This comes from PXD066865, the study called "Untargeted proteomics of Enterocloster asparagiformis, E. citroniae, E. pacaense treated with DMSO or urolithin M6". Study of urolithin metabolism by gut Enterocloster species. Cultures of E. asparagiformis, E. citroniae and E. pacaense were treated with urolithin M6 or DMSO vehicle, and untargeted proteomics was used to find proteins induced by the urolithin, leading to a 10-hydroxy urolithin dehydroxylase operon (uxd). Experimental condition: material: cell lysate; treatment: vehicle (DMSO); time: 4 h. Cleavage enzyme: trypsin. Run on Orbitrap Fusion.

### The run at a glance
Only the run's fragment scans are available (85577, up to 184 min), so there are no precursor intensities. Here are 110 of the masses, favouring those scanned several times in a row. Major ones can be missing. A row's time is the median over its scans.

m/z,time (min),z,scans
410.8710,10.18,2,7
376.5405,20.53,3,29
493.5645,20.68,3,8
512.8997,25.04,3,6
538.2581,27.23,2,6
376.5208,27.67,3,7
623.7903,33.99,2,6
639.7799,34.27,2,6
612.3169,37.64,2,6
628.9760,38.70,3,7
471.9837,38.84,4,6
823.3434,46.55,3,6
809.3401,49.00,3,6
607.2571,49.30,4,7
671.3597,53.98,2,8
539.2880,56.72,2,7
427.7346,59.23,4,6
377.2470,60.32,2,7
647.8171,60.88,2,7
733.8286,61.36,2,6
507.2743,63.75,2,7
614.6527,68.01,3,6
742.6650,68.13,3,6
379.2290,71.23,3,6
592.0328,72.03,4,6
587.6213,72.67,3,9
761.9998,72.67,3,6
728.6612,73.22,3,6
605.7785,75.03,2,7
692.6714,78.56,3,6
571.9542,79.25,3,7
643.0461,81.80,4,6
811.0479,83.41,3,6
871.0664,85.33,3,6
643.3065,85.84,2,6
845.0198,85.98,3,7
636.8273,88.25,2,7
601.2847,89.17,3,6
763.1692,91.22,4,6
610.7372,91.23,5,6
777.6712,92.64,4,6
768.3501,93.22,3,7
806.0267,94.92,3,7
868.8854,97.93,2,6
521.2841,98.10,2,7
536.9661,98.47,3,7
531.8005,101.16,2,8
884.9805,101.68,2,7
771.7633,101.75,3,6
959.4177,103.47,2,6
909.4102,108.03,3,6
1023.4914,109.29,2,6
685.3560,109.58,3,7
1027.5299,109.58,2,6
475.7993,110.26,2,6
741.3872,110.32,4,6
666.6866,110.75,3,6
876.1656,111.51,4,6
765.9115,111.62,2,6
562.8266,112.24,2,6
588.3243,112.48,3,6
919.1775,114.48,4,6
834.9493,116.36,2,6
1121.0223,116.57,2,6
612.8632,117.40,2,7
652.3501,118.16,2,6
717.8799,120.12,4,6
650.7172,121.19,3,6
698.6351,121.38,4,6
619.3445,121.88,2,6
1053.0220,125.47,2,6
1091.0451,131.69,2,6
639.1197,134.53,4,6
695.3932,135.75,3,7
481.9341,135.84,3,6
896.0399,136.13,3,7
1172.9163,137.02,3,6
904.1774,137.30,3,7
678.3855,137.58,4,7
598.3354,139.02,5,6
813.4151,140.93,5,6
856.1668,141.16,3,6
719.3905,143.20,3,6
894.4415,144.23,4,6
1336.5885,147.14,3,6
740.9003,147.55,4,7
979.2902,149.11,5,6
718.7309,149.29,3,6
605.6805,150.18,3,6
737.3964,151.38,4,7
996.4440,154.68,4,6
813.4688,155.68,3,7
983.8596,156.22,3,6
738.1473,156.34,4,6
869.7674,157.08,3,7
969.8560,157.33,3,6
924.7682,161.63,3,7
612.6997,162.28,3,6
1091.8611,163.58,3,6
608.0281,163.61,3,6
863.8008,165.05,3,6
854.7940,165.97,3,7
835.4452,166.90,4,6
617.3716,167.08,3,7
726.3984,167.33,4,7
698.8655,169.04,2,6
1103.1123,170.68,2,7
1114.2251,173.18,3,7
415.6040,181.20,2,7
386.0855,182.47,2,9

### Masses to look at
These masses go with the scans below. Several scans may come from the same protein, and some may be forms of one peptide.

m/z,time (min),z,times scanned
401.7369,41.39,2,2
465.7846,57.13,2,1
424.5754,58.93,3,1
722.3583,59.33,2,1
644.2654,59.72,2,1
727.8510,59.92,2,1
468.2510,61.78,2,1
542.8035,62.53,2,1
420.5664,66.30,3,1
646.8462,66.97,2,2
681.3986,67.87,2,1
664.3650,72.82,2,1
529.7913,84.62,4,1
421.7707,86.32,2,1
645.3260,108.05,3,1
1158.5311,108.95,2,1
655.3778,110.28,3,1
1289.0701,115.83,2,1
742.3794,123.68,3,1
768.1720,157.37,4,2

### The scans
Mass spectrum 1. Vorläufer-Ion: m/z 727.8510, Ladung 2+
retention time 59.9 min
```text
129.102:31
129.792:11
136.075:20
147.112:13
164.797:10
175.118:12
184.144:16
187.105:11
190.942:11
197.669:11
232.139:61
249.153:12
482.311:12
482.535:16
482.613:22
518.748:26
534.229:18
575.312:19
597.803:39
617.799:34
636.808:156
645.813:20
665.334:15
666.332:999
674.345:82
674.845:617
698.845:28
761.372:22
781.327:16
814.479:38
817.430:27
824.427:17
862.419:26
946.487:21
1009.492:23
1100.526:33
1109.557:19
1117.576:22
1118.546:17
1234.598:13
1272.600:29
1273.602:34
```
Fragment matches: 136.075 imm(Y) | 175.118 y1 | 232.139 y2 | 575.312 y5 | 817.430 y7 | 946.487 y8 | 1109.557 y9
Ranked matches:
1. [+42.0106]-M[+15.9949]RYEELTIEGR (85%)
Source protein: RNA methyltransferase, TrmH family, group 3 (CLOSTASPAR_01706, C0CXI3, [Clostridium] asparagiforme)

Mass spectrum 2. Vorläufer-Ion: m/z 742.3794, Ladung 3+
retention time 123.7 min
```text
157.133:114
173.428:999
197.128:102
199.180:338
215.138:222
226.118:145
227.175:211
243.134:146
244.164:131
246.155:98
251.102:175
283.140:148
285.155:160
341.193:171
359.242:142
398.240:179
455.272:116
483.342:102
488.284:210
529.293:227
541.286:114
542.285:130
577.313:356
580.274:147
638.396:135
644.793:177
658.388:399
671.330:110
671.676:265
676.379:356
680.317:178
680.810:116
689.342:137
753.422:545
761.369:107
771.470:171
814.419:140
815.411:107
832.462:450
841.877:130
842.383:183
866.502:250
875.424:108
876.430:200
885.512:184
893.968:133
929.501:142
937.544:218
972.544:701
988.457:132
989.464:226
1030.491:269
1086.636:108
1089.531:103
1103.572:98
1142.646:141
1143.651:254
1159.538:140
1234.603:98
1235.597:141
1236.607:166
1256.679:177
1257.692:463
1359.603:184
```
Fragment matches: 341.193 y3 | 455.272 b4 | 580.274 b10(2+) | 638.396 y6 | 644.793 b11(2+) | 680.317 b12(2+) | 753.422 y7 | 814.419 b7 | 866.502 y8 | 937.544 y9 | 1030.491 b9 | 1159.538 b10 | 1359.603 b12
Ranked matches:
1. LNARPFDSEEEAIDAILHGK (90%)
Source protein: Putative dihydroxy-acid dehydratase (CLOSTASPAR_00035, C0CSU1, [Clostridium] asparagiforme)

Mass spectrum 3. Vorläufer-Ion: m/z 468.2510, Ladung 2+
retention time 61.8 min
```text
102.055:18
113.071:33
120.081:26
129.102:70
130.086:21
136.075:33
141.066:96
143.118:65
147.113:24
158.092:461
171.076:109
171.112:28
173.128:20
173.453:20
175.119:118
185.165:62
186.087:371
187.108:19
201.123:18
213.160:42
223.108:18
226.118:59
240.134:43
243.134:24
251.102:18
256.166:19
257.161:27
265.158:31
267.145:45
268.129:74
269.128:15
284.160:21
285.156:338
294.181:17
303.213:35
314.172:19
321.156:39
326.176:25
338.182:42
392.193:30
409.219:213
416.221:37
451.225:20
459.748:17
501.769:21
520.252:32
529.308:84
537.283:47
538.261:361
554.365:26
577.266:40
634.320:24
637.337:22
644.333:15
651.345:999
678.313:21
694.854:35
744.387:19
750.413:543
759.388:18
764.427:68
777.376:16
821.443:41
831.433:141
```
Fragment matches: 102.055 imm(E) | 136.075 imm(Y) | 143.118 int(AV-28) | 158.092 a2 | 171.112 int(AV) | 175.119 y1 | 185.165 int(VL-28) | 186.087 b2 | 213.160 int(VL) | 243.134 int(LE) | 257.161 a3 | 267.145 b3-18 | 268.129 b3-17 | 285.156 b3 | 314.172 int(LEA) | 321.156 y2-17 | 326.176 y5(2+) | 338.182 y2 | 392.193 y3-17 | 409.219 y3 | 520.252 y4-18 | 538.261 y4 | 634.320 y5-17 | 651.345 y5 | 750.413 y6 | 821.443 y7
Ranked matches:
1. NAVLEAYR (99%)
Source protein: RNA methyltransferase, TrmH family, group 3 (CLOSTASPAR_01706, C0CXI3, [Clostridium] asparagiforme)

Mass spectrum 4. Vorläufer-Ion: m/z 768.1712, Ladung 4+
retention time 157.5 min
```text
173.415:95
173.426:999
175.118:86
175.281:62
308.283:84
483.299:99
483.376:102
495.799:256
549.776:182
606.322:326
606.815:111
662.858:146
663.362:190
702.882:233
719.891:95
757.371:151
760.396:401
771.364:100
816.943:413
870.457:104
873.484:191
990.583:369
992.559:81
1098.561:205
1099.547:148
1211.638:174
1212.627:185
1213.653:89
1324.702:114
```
Fragment matches: 175.118 y1 | 495.799 y9(2+) | 549.776 b10(2+) | 606.322 b11(2+) | 662.858 b12(2+) | 663.362 b12(2+) iso1 | 702.882 y13(2+) | 757.371 b7 | 760.396 y14(2+) | 816.943 y15(2+) | 873.484 y16(2+) | 990.583 y9 | 1098.561 b10 | 1211.638 b11 | 1324.702 b12
Ranked matches:
1. LAEEKGEPPFLILLDGIEDPHNLGAIIR (90%)
Source protein: RNA methyltransferase, TrmH family, group 3 (CLOSTASPAR_01706, C0CXI3, [Clostridium] asparagiforme)

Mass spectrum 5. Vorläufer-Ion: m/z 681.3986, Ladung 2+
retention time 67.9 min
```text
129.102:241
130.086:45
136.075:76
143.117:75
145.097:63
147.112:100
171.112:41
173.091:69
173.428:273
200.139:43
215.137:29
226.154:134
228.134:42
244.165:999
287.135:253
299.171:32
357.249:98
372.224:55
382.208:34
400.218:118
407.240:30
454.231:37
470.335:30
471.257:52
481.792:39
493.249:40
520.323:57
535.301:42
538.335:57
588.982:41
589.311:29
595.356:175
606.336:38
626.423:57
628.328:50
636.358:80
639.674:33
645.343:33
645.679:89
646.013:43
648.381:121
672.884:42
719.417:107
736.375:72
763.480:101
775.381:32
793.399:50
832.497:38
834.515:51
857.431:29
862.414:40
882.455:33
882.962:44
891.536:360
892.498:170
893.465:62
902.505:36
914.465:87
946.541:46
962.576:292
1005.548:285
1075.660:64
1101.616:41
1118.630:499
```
Fragment matches: 129.102 y1-18 | 130.086 y1-17 | 145.097 a2 | 147.112 y1 | 173.091 b2 | 200.139 int(NL-28) | 226.154 y2-18 | 228.134 int(NL) | 244.165 y2 | 287.135 b3 | 299.171 int(ANL) | 357.249 y3 | 372.224 a4 | 382.208 b4-18 | 400.218 b4 | 407.240 int(HGVI) | 454.231 b5-17 | 470.335 y4 | 471.257 b5 | 481.792 y10(2+) | 538.335 y11(2+) | 595.356 y12(2+) | 626.423 y6 | 672.884 prec-17(2+) | 736.375 b8 | 763.480 y7 | 775.381 b9-18 | 793.399 b9 | 834.515 y8 | 891.536 y9 | 962.576 y10 | 1005.548 b11 | 1075.660 y11 | 1118.630 b12
Ranked matches:
1. TANLAGAHGVIIPK (99%)
Source protein: RNA methyltransferase, TrmH family, group 3 (CLOSTASPAR_01706, C0CXI3, [Clostridium] asparagiforme)

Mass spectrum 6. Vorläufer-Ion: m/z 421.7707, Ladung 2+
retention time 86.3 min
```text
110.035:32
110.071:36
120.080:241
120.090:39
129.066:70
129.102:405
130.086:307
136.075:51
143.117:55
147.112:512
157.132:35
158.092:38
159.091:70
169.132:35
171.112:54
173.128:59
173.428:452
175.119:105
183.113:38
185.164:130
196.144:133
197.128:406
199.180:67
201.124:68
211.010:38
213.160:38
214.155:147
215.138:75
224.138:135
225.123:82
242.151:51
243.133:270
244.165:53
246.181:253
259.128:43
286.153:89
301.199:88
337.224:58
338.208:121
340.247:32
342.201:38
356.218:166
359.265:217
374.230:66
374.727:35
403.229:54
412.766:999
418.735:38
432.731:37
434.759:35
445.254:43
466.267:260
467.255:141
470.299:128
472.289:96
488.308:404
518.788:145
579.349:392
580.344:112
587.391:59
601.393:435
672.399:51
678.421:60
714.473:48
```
Fragment matches: 129.102 y1-18 | 130.086 y1-17 | 147.112 y1 | 185.164 int(LV-28) | 213.160 int(LV) | 214.155 a2 | 215.138 int(LE-28) | 224.138 b2-18 | 225.123 b2-17 | 242.151 b2 | 243.133 int(LE) | 246.181 y2 | 301.199 y5(2+) | 337.224 b3-18 | 338.208 b3-17 | 342.201 int(ELV) | 356.218 int(LLE) | 359.265 y3 | 412.766 prec-18(2+) | 466.267 b4-18 | 467.255 b4-17 | 470.299 y4-18 | 488.308 y4 | 579.349 b5-18 | 601.393 y5 | 678.421 b6-18 | 714.473 y6
Ranked matches:
1. QLLELVK (99%)
Source protein: Putative dihydroxy-acid dehydratase (CLOSTASPAR_00035, C0CSU1, [Clostridium] asparagiforme)

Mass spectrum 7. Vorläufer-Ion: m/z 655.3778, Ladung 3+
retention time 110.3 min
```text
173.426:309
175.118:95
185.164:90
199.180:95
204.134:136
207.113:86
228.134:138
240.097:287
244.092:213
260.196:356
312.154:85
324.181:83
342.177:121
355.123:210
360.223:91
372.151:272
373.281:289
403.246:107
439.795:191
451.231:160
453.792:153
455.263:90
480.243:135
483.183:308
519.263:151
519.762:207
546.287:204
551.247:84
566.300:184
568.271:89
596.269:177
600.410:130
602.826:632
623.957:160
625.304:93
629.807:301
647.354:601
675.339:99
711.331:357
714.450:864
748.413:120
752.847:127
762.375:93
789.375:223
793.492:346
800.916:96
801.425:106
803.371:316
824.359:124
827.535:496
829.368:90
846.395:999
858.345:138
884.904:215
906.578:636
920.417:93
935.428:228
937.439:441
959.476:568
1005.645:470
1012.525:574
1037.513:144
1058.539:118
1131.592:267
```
Fragment matches: 204.134 y2 | 228.134 b2 | 244.092 int(GEG) | 360.223 y4 | 453.792 b9(2+) | 480.243 y10(2+) | 546.287 y6 | 675.339 y7 | 748.413 y16(2+) | 789.375 y8 | 793.492 b8 | 829.368 y9-17 | 846.395 y9 | 906.578 b9 | 959.476 y10 | 1005.645 b10 | 1058.539 y11
Ranked matches:
1. LNLKGPIGLVIGNEGEGVGK (99%)
Source protein: RNA methyltransferase, TrmH family, group 3 (CLOSTASPAR_01706, C0CXI3, [Clostridium] asparagiforme)

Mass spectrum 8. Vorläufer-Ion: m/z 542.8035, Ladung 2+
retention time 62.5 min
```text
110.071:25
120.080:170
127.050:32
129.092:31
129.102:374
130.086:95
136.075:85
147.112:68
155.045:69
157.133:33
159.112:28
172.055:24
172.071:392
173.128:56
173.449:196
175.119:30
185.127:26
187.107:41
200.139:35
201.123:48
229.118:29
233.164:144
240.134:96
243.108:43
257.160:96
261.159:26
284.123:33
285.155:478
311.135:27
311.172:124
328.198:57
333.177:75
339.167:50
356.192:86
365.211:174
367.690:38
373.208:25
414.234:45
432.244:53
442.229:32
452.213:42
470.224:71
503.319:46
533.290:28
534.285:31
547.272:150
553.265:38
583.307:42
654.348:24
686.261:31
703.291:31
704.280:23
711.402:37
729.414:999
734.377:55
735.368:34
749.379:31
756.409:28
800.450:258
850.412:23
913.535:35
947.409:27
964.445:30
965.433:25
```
Fragment matches: 129.102 y1-18 | 130.086 y1-17 | 147.112 y1 | 155.045 b2-17 | 157.133 int(LA-28) | 159.112 int(SV-28) | 172.071 b2 | 185.127 int(LA) | 187.107 int(SV) | 257.160 a3 | 284.123 int(PEG) | 285.155 b3 | 328.198 a4 | 339.167 b4-17 | 356.192 b4 | 365.211 y7(2+) | 470.224 int(PEGSV) | 503.319 y5 | 534.285 prec-17(2+) | 583.307 int(PEGSVI) | 711.402 y7-18 | 729.414 y7 | 800.450 y8 | 913.535 y9
Ranked matches:
1. GNLAPEGSVIK (99%)
Source protein: Putative dihydroxy-acid dehydratase (CLOSTASPAR_00035, C0CSU1, [Clostridium] asparagiforme)

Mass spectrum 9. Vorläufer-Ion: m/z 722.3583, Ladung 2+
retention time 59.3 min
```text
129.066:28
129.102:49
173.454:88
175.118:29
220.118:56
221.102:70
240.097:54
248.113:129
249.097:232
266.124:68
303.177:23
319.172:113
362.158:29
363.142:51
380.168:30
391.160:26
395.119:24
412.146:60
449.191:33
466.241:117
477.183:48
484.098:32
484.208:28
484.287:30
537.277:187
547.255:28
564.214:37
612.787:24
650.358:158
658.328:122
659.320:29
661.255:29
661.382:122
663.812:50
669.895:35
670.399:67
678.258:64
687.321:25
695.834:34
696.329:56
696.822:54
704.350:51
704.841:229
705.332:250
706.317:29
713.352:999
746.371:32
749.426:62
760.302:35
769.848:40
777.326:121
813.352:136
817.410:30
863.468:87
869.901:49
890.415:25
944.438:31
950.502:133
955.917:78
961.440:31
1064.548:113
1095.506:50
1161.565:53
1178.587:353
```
Fragment matches: 175.118 y1 | 248.113 b2-18 | 249.097 b2-17 | 266.124 b2 | 319.172 y3 | 362.158 b3-18 | 363.142 b3-17 | 380.168 b3 | 466.241 y4 | 477.183 b4-17 | 537.277 y5 | 564.214 b5-17 | 650.358 y6 | 658.328 y12(2+) | 678.258 b6-17 | 713.352 prec-18(2+) | 749.426 y7 | 777.326 b7-17 | 863.468 y8 | 890.415 b8-17 | 950.502 y9 | 961.440 b9-17 | 1064.548 y10 | 1161.565 y11-17 | 1178.587 y11
Ranked matches:
1. QHNNSNVLAFGSR (99%)
Source protein: Ribose-5-phosphate isomerase B (rpiB, C0DB74, [Clostridium] asparagiforme)

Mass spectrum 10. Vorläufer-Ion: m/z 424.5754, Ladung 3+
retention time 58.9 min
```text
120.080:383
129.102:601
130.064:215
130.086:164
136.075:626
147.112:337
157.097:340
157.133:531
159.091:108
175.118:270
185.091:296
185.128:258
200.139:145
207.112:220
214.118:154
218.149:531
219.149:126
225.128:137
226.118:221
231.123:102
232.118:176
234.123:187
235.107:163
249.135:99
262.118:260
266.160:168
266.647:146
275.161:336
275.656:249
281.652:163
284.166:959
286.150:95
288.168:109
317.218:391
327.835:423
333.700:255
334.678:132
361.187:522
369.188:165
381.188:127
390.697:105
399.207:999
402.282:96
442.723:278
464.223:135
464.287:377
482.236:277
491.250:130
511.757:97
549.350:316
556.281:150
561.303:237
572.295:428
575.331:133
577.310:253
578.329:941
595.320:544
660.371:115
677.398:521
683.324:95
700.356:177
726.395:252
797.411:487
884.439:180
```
Fragment matches: 120.080 imm(F) | 129.102 y1-18 | 130.086 y1-17 | 147.112 y1 | 200.139 y2-18 | 218.149 y2 | 249.135 b2-17 | 266.160 b2 | 317.218 y3 | 361.187 int(VNF) | 381.188 b3 | 464.223 b4-18 | 464.287 y4 | 482.236 b4 | 561.303 y5-17 | 577.310 b5-18 | 578.329 y5 | 595.320 b5 | 660.371 y6-17 | 677.398 y6
Ranked matches:
1. KHDTIVNFVAK (99%)
Source protein: RNA methyltransferase, TrmH family, group 3 (CLOSTASPAR_01706, C0CXI3, [Clostridium] asparagiforme)

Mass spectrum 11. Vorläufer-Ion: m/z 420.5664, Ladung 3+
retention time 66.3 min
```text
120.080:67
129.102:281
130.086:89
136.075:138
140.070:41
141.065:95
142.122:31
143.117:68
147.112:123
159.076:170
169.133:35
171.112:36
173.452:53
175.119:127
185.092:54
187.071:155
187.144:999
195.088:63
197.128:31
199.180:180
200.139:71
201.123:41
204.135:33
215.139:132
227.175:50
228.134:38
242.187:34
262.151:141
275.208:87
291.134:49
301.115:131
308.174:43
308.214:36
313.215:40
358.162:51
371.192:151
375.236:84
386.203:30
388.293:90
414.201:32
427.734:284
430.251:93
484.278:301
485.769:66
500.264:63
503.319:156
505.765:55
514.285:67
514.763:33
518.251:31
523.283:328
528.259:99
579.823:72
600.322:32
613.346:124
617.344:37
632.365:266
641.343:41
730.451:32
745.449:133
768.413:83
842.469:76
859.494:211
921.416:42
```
Fragment matches: 129.102 y1-18 | 130.086 y1-17 | 143.117 int(LG-28) | 147.112 y1 | 159.076 int(GE-28) | 171.112 int(LG) | 187.071 int(GE) | 187.144 a2 | 197.128 b2-18 | 200.139 int(NL-28) | 215.139 b2 | 228.134 int(NL) | 242.187 int(LK) | 275.208 y2 | 301.115 int(GEN) | 308.174 y5-17(2+) | 358.162 int(LED) | 388.293 y3 | 414.201 int(LGEN) | 430.251 y7(2+) | 485.769 y8-18(2+) | 503.319 y4 | 514.285 y9-18(2+) | 514.763 y9-17(2+) | 523.283 y9(2+) | 579.823 y10(2+) | 632.365 y5 | 745.449 y6 | 842.469 y7-17 | 859.494 y7
Ranked matches:
1. TLGENLEDLKK (99%)
Source protein: Putative dihydroxy-acid dehydratase (CLOSTASPAR_00035, C0CSU1, [Clostridium] asparagiforme)

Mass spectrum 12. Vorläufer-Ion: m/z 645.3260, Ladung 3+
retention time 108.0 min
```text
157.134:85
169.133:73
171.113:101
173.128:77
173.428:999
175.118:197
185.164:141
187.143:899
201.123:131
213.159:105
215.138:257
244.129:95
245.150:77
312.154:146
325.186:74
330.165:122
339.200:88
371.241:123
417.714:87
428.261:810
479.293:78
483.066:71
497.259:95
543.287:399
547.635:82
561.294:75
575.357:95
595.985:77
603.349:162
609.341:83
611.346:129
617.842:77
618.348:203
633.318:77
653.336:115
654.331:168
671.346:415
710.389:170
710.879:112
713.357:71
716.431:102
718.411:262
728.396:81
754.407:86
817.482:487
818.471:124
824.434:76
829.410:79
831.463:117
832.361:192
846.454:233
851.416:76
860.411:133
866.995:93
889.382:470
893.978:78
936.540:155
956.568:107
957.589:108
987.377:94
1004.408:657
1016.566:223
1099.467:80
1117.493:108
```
Fragment matches: 175.118 y1 | 185.164 int(VL-28) | 187.143 a2 | 213.159 int(VL) | 215.138 b2 | 244.129 int(DK) | 312.154 b3-18 | 330.165 b3 | 371.241 y3 | 428.261 y4 | 543.287 y5 | 653.336 y6-18 | 671.346 y6 | 718.411 b6 | 817.482 b7 | 832.361 y7 | 851.416 y15-18(2+) | 889.382 y8 | 987.377 y9-17 | 1004.408 y9 | 1117.493 y10
Ranked matches:
1. TIDKLFVLDGC[+58.0055]QDGPVR (90%)
Source protein: RNA methyltransferase, TrmH family, group 3 (CLOSTASPAR_01706, C0CXI3, [Clostridium] asparagiforme)

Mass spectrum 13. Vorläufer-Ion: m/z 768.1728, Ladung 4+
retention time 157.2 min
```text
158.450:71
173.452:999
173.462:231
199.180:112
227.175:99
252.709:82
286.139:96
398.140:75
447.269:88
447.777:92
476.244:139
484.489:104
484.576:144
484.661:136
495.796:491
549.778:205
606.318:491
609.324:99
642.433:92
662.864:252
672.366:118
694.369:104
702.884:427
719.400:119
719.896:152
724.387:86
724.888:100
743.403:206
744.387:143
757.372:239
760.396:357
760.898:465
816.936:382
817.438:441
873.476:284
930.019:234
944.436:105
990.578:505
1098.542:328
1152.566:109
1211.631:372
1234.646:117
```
Same precursor as scan 4 and at about the same time. Shared peaks include that scan's b11(2+), b12(2+), y9, y9(2+), y13(2+), y14(2+), y15(2+) and y16(2+).
Fragment matches: 199.180 int(LI-28) | 227.175 int(LI) | 286.139 int(LDG) | 447.269 y8(2+) | 476.244 b9(2+) | 495.796 y9(2+) | 549.778 b10(2+) | 606.318 b11(2+) | 609.324 y11-17(2+) | 642.433 y6 | 662.864 b12(2+) | 694.369 y13-17(2+) | 702.884 y13(2+) | 719.400 b13(2+) | 719.896 b13(2+) iso1 | 757.372 b7 | 760.396 y14(2+) | 760.898 y14(2+) iso1 | 816.936 y15(2+) | 817.438 y15(2+) iso1 | 873.476 y16(2+) | 930.019 y17(2+) | 990.578 y9 | 1098.542 b10 | 1211.631 b11 | 1234.646 y11
Ranked matches:
1. LAEEKGEPPFLILLDGIEDPHNLGAIIR (90%)
Source protein: RNA methyltransferase, TrmH family, group 3 (CLOSTASPAR_01706, C0CXI3, [Clostridium] asparagiforme)

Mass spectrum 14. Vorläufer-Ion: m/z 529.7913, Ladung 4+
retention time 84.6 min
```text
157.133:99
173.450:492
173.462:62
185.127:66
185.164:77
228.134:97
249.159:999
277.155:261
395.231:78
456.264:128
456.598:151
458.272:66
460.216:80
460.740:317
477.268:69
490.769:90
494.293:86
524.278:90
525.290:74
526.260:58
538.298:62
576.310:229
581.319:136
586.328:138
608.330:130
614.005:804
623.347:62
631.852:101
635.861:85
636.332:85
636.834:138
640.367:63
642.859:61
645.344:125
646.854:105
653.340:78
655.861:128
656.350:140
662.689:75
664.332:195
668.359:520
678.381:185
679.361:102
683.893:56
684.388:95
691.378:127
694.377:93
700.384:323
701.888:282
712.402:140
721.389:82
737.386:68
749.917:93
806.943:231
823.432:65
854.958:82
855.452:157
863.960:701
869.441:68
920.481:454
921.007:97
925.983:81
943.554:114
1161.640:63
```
Fragment matches: 228.134 int(IN) | 249.159 a2 | 277.155 b2 | 395.231 y3 | 460.740 y8(2+) | 524.278 y4 | 525.290 prec-18(4+) | 538.298 y14(3+) | 576.310 y15(3+) | 614.005 y16(3+) | 623.347 y5 | 631.852 y11(2+) | 668.359 y17(3+) | 691.378 y12-18(2+) | 694.377 y6 | 700.384 y12(2+) | 749.917 y13(2+) | 806.943 y14(2+) | 823.432 y7 | 854.958 y15-18(2+) | 855.452 y15-17(2+) | 863.960 y15(2+) | 920.481 y8 | 925.983 b16-18(2+) | 1161.640 y10
Ranked matches:
1. IYINNVHTIKPEAVEFTK (99%)
Source protein: DUF47 family protein (ABID13_004935, A0A3E2V5E5, Enterocloster citroniae)

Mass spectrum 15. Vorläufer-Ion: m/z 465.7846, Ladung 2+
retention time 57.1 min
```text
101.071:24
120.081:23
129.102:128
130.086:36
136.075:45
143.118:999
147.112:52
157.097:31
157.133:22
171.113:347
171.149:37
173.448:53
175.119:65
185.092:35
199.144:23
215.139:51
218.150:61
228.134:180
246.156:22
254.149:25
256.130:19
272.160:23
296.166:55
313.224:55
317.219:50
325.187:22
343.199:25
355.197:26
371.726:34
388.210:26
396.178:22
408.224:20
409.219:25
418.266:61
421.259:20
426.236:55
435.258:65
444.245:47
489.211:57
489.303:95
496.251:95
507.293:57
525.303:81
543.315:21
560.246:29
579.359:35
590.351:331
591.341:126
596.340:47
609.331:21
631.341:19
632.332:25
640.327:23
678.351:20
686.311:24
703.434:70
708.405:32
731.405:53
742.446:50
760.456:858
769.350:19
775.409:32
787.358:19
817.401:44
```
Fragment matches: 129.102 y1-18 | 130.086 y1-17 | 143.118 a2 | 147.112 y1 | 157.097 int(VG) | 171.113 b2 | 215.139 int(LT) | 218.150 y2 | 228.134 b3 | 254.149 int(GLT-18) | 272.160 int(GLT) | 317.219 y3 | 343.199 int(GLTA) | 371.726 y8-18(2+) | 418.266 y4 | 421.259 y9-18(2+) | 489.303 y5 | 590.351 y6 | 596.340 b7-18 | 703.434 y7 | 742.446 y8-18 | 760.456 y8
Ranked matches:
1. AVGLTATVAK (99%)
Source protein: RNA methyltransferase, TrmH family, group 3 (CLOSTASPAR_01706, C0CXI3, [Clostridium] asparagiforme)

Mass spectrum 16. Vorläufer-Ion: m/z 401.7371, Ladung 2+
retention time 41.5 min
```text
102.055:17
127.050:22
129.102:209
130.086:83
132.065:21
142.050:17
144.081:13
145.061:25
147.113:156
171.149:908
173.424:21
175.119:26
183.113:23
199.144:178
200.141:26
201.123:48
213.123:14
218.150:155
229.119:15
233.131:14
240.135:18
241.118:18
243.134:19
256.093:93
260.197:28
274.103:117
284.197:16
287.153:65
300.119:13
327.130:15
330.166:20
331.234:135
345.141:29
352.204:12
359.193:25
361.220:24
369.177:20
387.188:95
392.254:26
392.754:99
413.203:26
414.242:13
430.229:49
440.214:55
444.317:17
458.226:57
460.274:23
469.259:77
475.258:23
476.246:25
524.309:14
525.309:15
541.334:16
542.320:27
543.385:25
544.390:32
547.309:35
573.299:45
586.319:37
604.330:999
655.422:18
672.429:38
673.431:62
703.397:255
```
Fragment matches: 102.055 imm(E) | 127.050 int(GS-18) | 129.102 y1-18 | 130.086 y1-17 | 145.061 int(GS) | 147.113 y1 | 171.149 a2 | 199.144 b2 | 200.141 y2-18 | 201.123 y2-17 | 218.150 y2 | 243.134 int(EL) | 256.093 int(GSE-18) | 274.103 int(GSE) | 330.166 int(SEL) | 331.234 y3 | 352.204 y7(2+) | 387.188 int(GSEL) | 460.274 y4 | 547.309 y5 | 586.319 y6-18 | 604.330 y6 | 703.397 y7
Ranked matches:
1. VVGSELAK (99%)
Source protein: Ribose-5-phosphate isomerase B (rpiB, C0DB74, [Clostridium] asparagiforme)
Probable co-eluting peptide: KEVIALK [z=2] - 260.197 y2 | 444.317 y4 | 541.334 b5 | 543.385 y5 | 672.429 y6

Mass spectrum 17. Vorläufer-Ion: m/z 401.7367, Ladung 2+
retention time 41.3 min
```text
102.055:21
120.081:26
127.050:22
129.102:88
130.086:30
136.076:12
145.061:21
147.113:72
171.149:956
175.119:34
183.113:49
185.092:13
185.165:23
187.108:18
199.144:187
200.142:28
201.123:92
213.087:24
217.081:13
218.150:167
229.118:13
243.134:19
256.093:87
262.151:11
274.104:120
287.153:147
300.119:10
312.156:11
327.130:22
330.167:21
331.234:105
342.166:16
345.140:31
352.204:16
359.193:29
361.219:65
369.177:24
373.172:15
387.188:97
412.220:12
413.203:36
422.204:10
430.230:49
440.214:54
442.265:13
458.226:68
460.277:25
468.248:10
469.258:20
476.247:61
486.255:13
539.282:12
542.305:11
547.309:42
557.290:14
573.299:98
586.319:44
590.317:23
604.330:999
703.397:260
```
The same precursor as scan 16 and at about the same time. Recurring here: scan 16's y1, y2, y3, y4, y5, y6, y7 and y7(2+).
Fragment matches: 102.055 imm(E) | 127.050 int(GS-18) | 129.102 y1-18 | 130.086 y1-17 | 145.061 int(GS) | 147.113 y1 | 171.149 a2 | 199.144 b2 | 201.123 y2-17 | 217.081 int(SE) | 218.150 y2 | 243.134 int(EL) | 256.093 int(GSE-18) | 274.104 int(GSE) | 312.156 int(SEL-18) | 330.167 int(SEL) | 331.234 y3 | 352.204 y7(2+) | 373.172 int(VGSE) | 387.188 int(GSEL) | 442.265 y4-18 | 460.277 y4 | 547.309 y5 | 586.319 y6-18 | 604.330 y6 | 703.397 y7
Ranked matches:
1. VVGSELAK (99%)
Source protein: Ribose-5-phosphate isomerase B (rpiB, C0DB74, [Clostridium] asparagiforme)

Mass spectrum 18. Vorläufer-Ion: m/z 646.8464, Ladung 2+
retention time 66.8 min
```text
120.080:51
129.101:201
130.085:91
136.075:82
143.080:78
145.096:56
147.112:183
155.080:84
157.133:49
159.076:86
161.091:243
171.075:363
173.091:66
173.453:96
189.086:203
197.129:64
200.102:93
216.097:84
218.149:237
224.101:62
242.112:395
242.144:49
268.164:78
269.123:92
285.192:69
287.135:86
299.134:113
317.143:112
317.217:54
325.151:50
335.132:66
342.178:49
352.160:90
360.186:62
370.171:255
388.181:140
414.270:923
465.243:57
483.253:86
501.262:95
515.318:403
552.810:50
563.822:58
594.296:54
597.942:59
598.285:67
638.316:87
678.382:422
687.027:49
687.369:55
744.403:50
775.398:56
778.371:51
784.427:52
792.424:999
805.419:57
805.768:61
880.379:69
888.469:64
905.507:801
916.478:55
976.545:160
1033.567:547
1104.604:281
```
Fragment matches: 129.101 y1-18 | 130.085 y1-17 | 136.075 imm(Y) | 147.112 y1 | 159.076 int(SA) | 161.091 a2 | 171.075 b2-18 | 189.086 b2 | 197.129 int(PV) | 200.102 int(AGA) | 216.097 int(SAG) | 218.149 y2 | 242.112 b3-18 | 268.164 int(PVA) | 287.135 int(SAGA) | 299.134 b4-18 | 317.143 b4 | 317.217 y3 | 360.186 a5 | 370.171 b5-18 | 388.181 b5 | 414.270 y4 | 483.253 b6-18 | 501.262 b6 | 515.318 y5 | 552.810 y11(2+) | 598.285 b7-17 | 678.382 y6 | 775.398 y7-17 | 778.371 b8 | 792.424 y7 | 888.469 y8-17 | 905.507 y8 | 976.545 y9 | 1033.567 y10 | 1104.604 y11
Ranked matches:
1. TSAGALNYTPVAK (99%)
Source protein: RNA methyltransferase, TrmH family, group 3 (CLOSTASPAR_01706, C0CXI3, [Clostridium] asparagiforme)

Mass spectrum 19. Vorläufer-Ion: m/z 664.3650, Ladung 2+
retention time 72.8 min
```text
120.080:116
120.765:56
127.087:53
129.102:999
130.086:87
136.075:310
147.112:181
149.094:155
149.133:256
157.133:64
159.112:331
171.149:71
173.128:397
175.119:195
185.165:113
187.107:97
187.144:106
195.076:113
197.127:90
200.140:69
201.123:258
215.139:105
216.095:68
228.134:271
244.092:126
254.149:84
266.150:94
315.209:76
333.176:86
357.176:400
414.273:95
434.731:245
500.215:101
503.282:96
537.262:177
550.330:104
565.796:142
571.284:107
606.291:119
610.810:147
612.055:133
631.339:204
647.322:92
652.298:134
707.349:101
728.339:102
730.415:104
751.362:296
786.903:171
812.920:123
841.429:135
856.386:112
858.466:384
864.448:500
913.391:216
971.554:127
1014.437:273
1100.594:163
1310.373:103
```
Fragment matches: 129.102 y1-18 | 130.086 y1-17 | 147.112 y1 | 200.140 a2 | 228.134 b2 | 357.176 b3 | 503.282 y4 | 631.339 y5 | 730.415 y6 | 858.466 y7 | 971.554 y8 | 1100.594 y9
Ranked matches:
1. INEIQVQNIEK (99%)
Source protein: Uncharacterized protein (ABID13_004811, A0ABV2G4F0, Enterocloster citroniae)

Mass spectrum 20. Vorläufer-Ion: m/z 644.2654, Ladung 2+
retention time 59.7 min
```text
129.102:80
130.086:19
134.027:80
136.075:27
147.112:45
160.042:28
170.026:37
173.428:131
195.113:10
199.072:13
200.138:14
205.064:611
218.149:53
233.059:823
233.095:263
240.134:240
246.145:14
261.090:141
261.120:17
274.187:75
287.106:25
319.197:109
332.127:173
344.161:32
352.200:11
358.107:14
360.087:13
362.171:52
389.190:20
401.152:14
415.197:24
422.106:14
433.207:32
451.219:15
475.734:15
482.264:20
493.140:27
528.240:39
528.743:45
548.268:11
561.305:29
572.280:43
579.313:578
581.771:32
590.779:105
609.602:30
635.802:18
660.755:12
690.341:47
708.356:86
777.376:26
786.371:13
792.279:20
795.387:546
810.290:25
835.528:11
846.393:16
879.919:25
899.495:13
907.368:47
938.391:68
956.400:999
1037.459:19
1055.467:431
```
Fragment matches: 129.102 y1-18 | 130.086 y1-17 | 136.075 imm(Y) | 147.112 y1 | 200.138 y2-18 | 205.064 a2 | 218.149 y2 | 233.059 b2 | 233.095 int(C[+58.0055]V-28) | 261.090 int(C[+58.0055]V) | 261.120 int(PY) | 319.197 y3 | 332.127 b3 | 344.161 int(PYT-18) | 362.171 int(PYT) | 389.190 y7-18(2+) | 422.106 int(C[+58.0055]VC[+58.0055]) | 433.207 int(PYTA) | 482.264 y4 | 493.140 b4 | 528.240 y9(2+) | 528.743 y9(2+) iso1 | 561.305 y5-18 | 579.313 y5 | 690.341 y6-18 | 708.356 y6 | 777.376 y7-18 | 795.387 y7 | 938.391 y8-18 | 956.400 y8 | 1037.459 y9-18 | 1055.467 y9
Ranked matches:
1. AC[+58.0055]VC[+58.0055]SEPYTAK (90%)
Source protein: Ribose-5-phosphate isomerase B (rpiB, C0DB74, [Clostridium] asparagiforme)

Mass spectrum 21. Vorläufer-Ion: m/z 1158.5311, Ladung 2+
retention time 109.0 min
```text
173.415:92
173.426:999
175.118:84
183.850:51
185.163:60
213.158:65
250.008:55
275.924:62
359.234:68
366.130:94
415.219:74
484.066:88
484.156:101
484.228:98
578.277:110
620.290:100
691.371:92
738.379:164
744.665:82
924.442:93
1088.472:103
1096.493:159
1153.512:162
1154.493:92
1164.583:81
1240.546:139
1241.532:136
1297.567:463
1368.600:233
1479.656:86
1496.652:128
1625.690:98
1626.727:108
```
Fragment matches: 175.118 y1 | 185.163 a2 | 213.158 b2 | 359.234 y3 | 366.130 int(SDY) | 415.219 b4 | 578.277 b5 | 691.371 b6 | 738.379 y6 | 924.442 y8 | 1096.493 y10 | 1153.512 y11 | 1240.546 y12 | 1297.567 y13 | 1368.600 y14 | 1479.656 y15-17 | 1496.652 y15 | 1625.690 y16
Ranked matches:
1. LVSDYLEQAGSGGDADYSELAR (99%)
Source protein: von Willebrand factor type A domain protein (CLOSTASPAR_05927, C0D9H7, [Clostridium] asparagiforme)

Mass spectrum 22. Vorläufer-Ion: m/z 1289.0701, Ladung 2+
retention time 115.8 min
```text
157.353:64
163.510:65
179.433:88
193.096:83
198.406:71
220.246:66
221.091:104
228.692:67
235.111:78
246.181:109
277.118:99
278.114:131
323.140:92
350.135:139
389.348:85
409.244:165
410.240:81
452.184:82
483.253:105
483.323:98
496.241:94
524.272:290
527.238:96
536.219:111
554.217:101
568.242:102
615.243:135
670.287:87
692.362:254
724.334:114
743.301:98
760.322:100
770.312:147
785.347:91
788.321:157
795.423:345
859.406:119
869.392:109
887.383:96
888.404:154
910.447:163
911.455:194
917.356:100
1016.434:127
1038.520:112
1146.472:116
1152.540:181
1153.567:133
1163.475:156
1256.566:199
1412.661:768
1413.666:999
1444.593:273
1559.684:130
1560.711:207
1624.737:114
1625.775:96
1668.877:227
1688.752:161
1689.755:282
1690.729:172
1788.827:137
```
Fragment matches: 193.096 a2 | 221.091 b2 | 350.135 b3 | 496.241 y4 | 692.362 y6 | 1444.593 y12
Ranked matches:
1. GYEVIDLGTNAPESC[+58.0055]DYPVYGEK (60%)
Source protein: Ribose-5-phosphate isomerase B (rpiB, C0DB74, [Clostridium] asparagiforme), if the peptide is right
Probable co-eluting peptide: GYGFEYAVEM[+15.9949]PYNQDGTIDYVK [z=2] - 246.181 y2 | 278.114 b3 | 409.244 y3 | 524.272 y4 | 788.321 b7 | 795.423 y7 | 910.447 y8 | 1016.434 b9 | 1163.475 b10 | 1688.752 y14

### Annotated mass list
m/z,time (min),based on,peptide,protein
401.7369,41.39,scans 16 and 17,VVGSELAK,rpiB
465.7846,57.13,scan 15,AVGLTATVAK,"RNA methyltransferase, TrmH family, group 3 (C0CXI3)"
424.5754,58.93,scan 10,KHDTIVNFVAK,"RNA methyltransferase, TrmH family, group 3 (C0CXI3)"
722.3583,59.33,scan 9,QHNNSNVLAFGSR,rpiB
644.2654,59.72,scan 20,AC[+58.0055]VC[+58.0055]SEPYTAK,rpiB
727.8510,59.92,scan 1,[+42.0106]-M[+15.9949]RYEELTIEGR,"RNA methyltransferase, TrmH family, group 3 (C0CXI3)"
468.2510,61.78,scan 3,NAVLEAYR,"RNA methyltransferase, TrmH family, group 3 (C0CXI3)"
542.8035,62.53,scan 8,GNLAPEGSVIK,Putative dihydroxy-acid dehydratase (C0CSU1)
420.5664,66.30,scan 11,TLGENLEDLKK,Putative dihydroxy-acid dehydratase (C0CSU1)
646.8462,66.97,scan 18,TSAGALNYTPVAK,"RNA methyltransferase, TrmH family, group 3 (C0CXI3)"
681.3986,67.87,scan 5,TANLAGAHGVIIPK,"RNA methyltransferase, TrmH family, group 3 (C0CXI3)"
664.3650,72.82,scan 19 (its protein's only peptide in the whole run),INEIQVQNIEK,Uncharacterized protein (A0ABV2G4F0) (rests on one peptide)
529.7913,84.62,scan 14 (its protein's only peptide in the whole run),IYINNVHTIKPEAVEFTK,DUF47 family protein (A0A3E2V5E5) (rests on one peptide)
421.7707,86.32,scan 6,QLLELVK,Putative dihydroxy-acid dehydratase (C0CSU1)
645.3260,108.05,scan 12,TIDKLFVLDGC[+58.0055]QDGPVR,"RNA methyltransferase, TrmH family, group 3 (C0CXI3)"
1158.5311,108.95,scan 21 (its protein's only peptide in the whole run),LVSDYLEQAGSGGDADYSELAR,von Willebrand factor type A domain protein (C0D9H7) (rests on one peptide)
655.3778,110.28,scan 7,LNLKGPIGLVIGNEGEGVGK,"RNA methyltransferase, TrmH family, group 3 (C0CXI3)"
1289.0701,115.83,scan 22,GYEVIDLGTNAPESC[+58.0055]DYPVYGEK (uncertain),"rpiB, if the peptide is right"
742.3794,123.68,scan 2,LNARPFDSEEEAIDAILHGK,Putative dihydroxy-acid dehydratase (C0CSU1)
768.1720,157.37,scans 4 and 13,LAEEKGEPPFLILLDGIEDPHNLGAIIR,"RNA methyltransferase, TrmH family, group 3 (C0CXI3)"

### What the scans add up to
- Scans 1, 3, 4, 5, 7, 10, 12, 13, 15 and 18: 9 peptides of RNA methyltransferase, TrmH family, group 3 (CLOSTASPAR_01706, C0CXI3, [Clostridium] asparagiforme). These scans cover residues 1-19, 23-39, 47-57, 90-131, 134-156 and 187-206 of its 246 residues.
- Scans 2, 6, 8 and 11: 4 peptides of Putative dihydroxy-acid dehydratase (CLOSTASPAR_00035, C0CSU1, [Clostridium] asparagiforme). These scans cover residues 246-252, 354-364, 410-420 and 433-452 of its 594 residues.
- Scans 9, 16, 17 and 20: 3 peptides of Ribose-5-phosphate isomerase B (rpiB, C0DB74, [Clostridium] asparagiforme). These scans cover residues 83-93 and 97-117 of its 146 residues. Scan 22 may belong here too.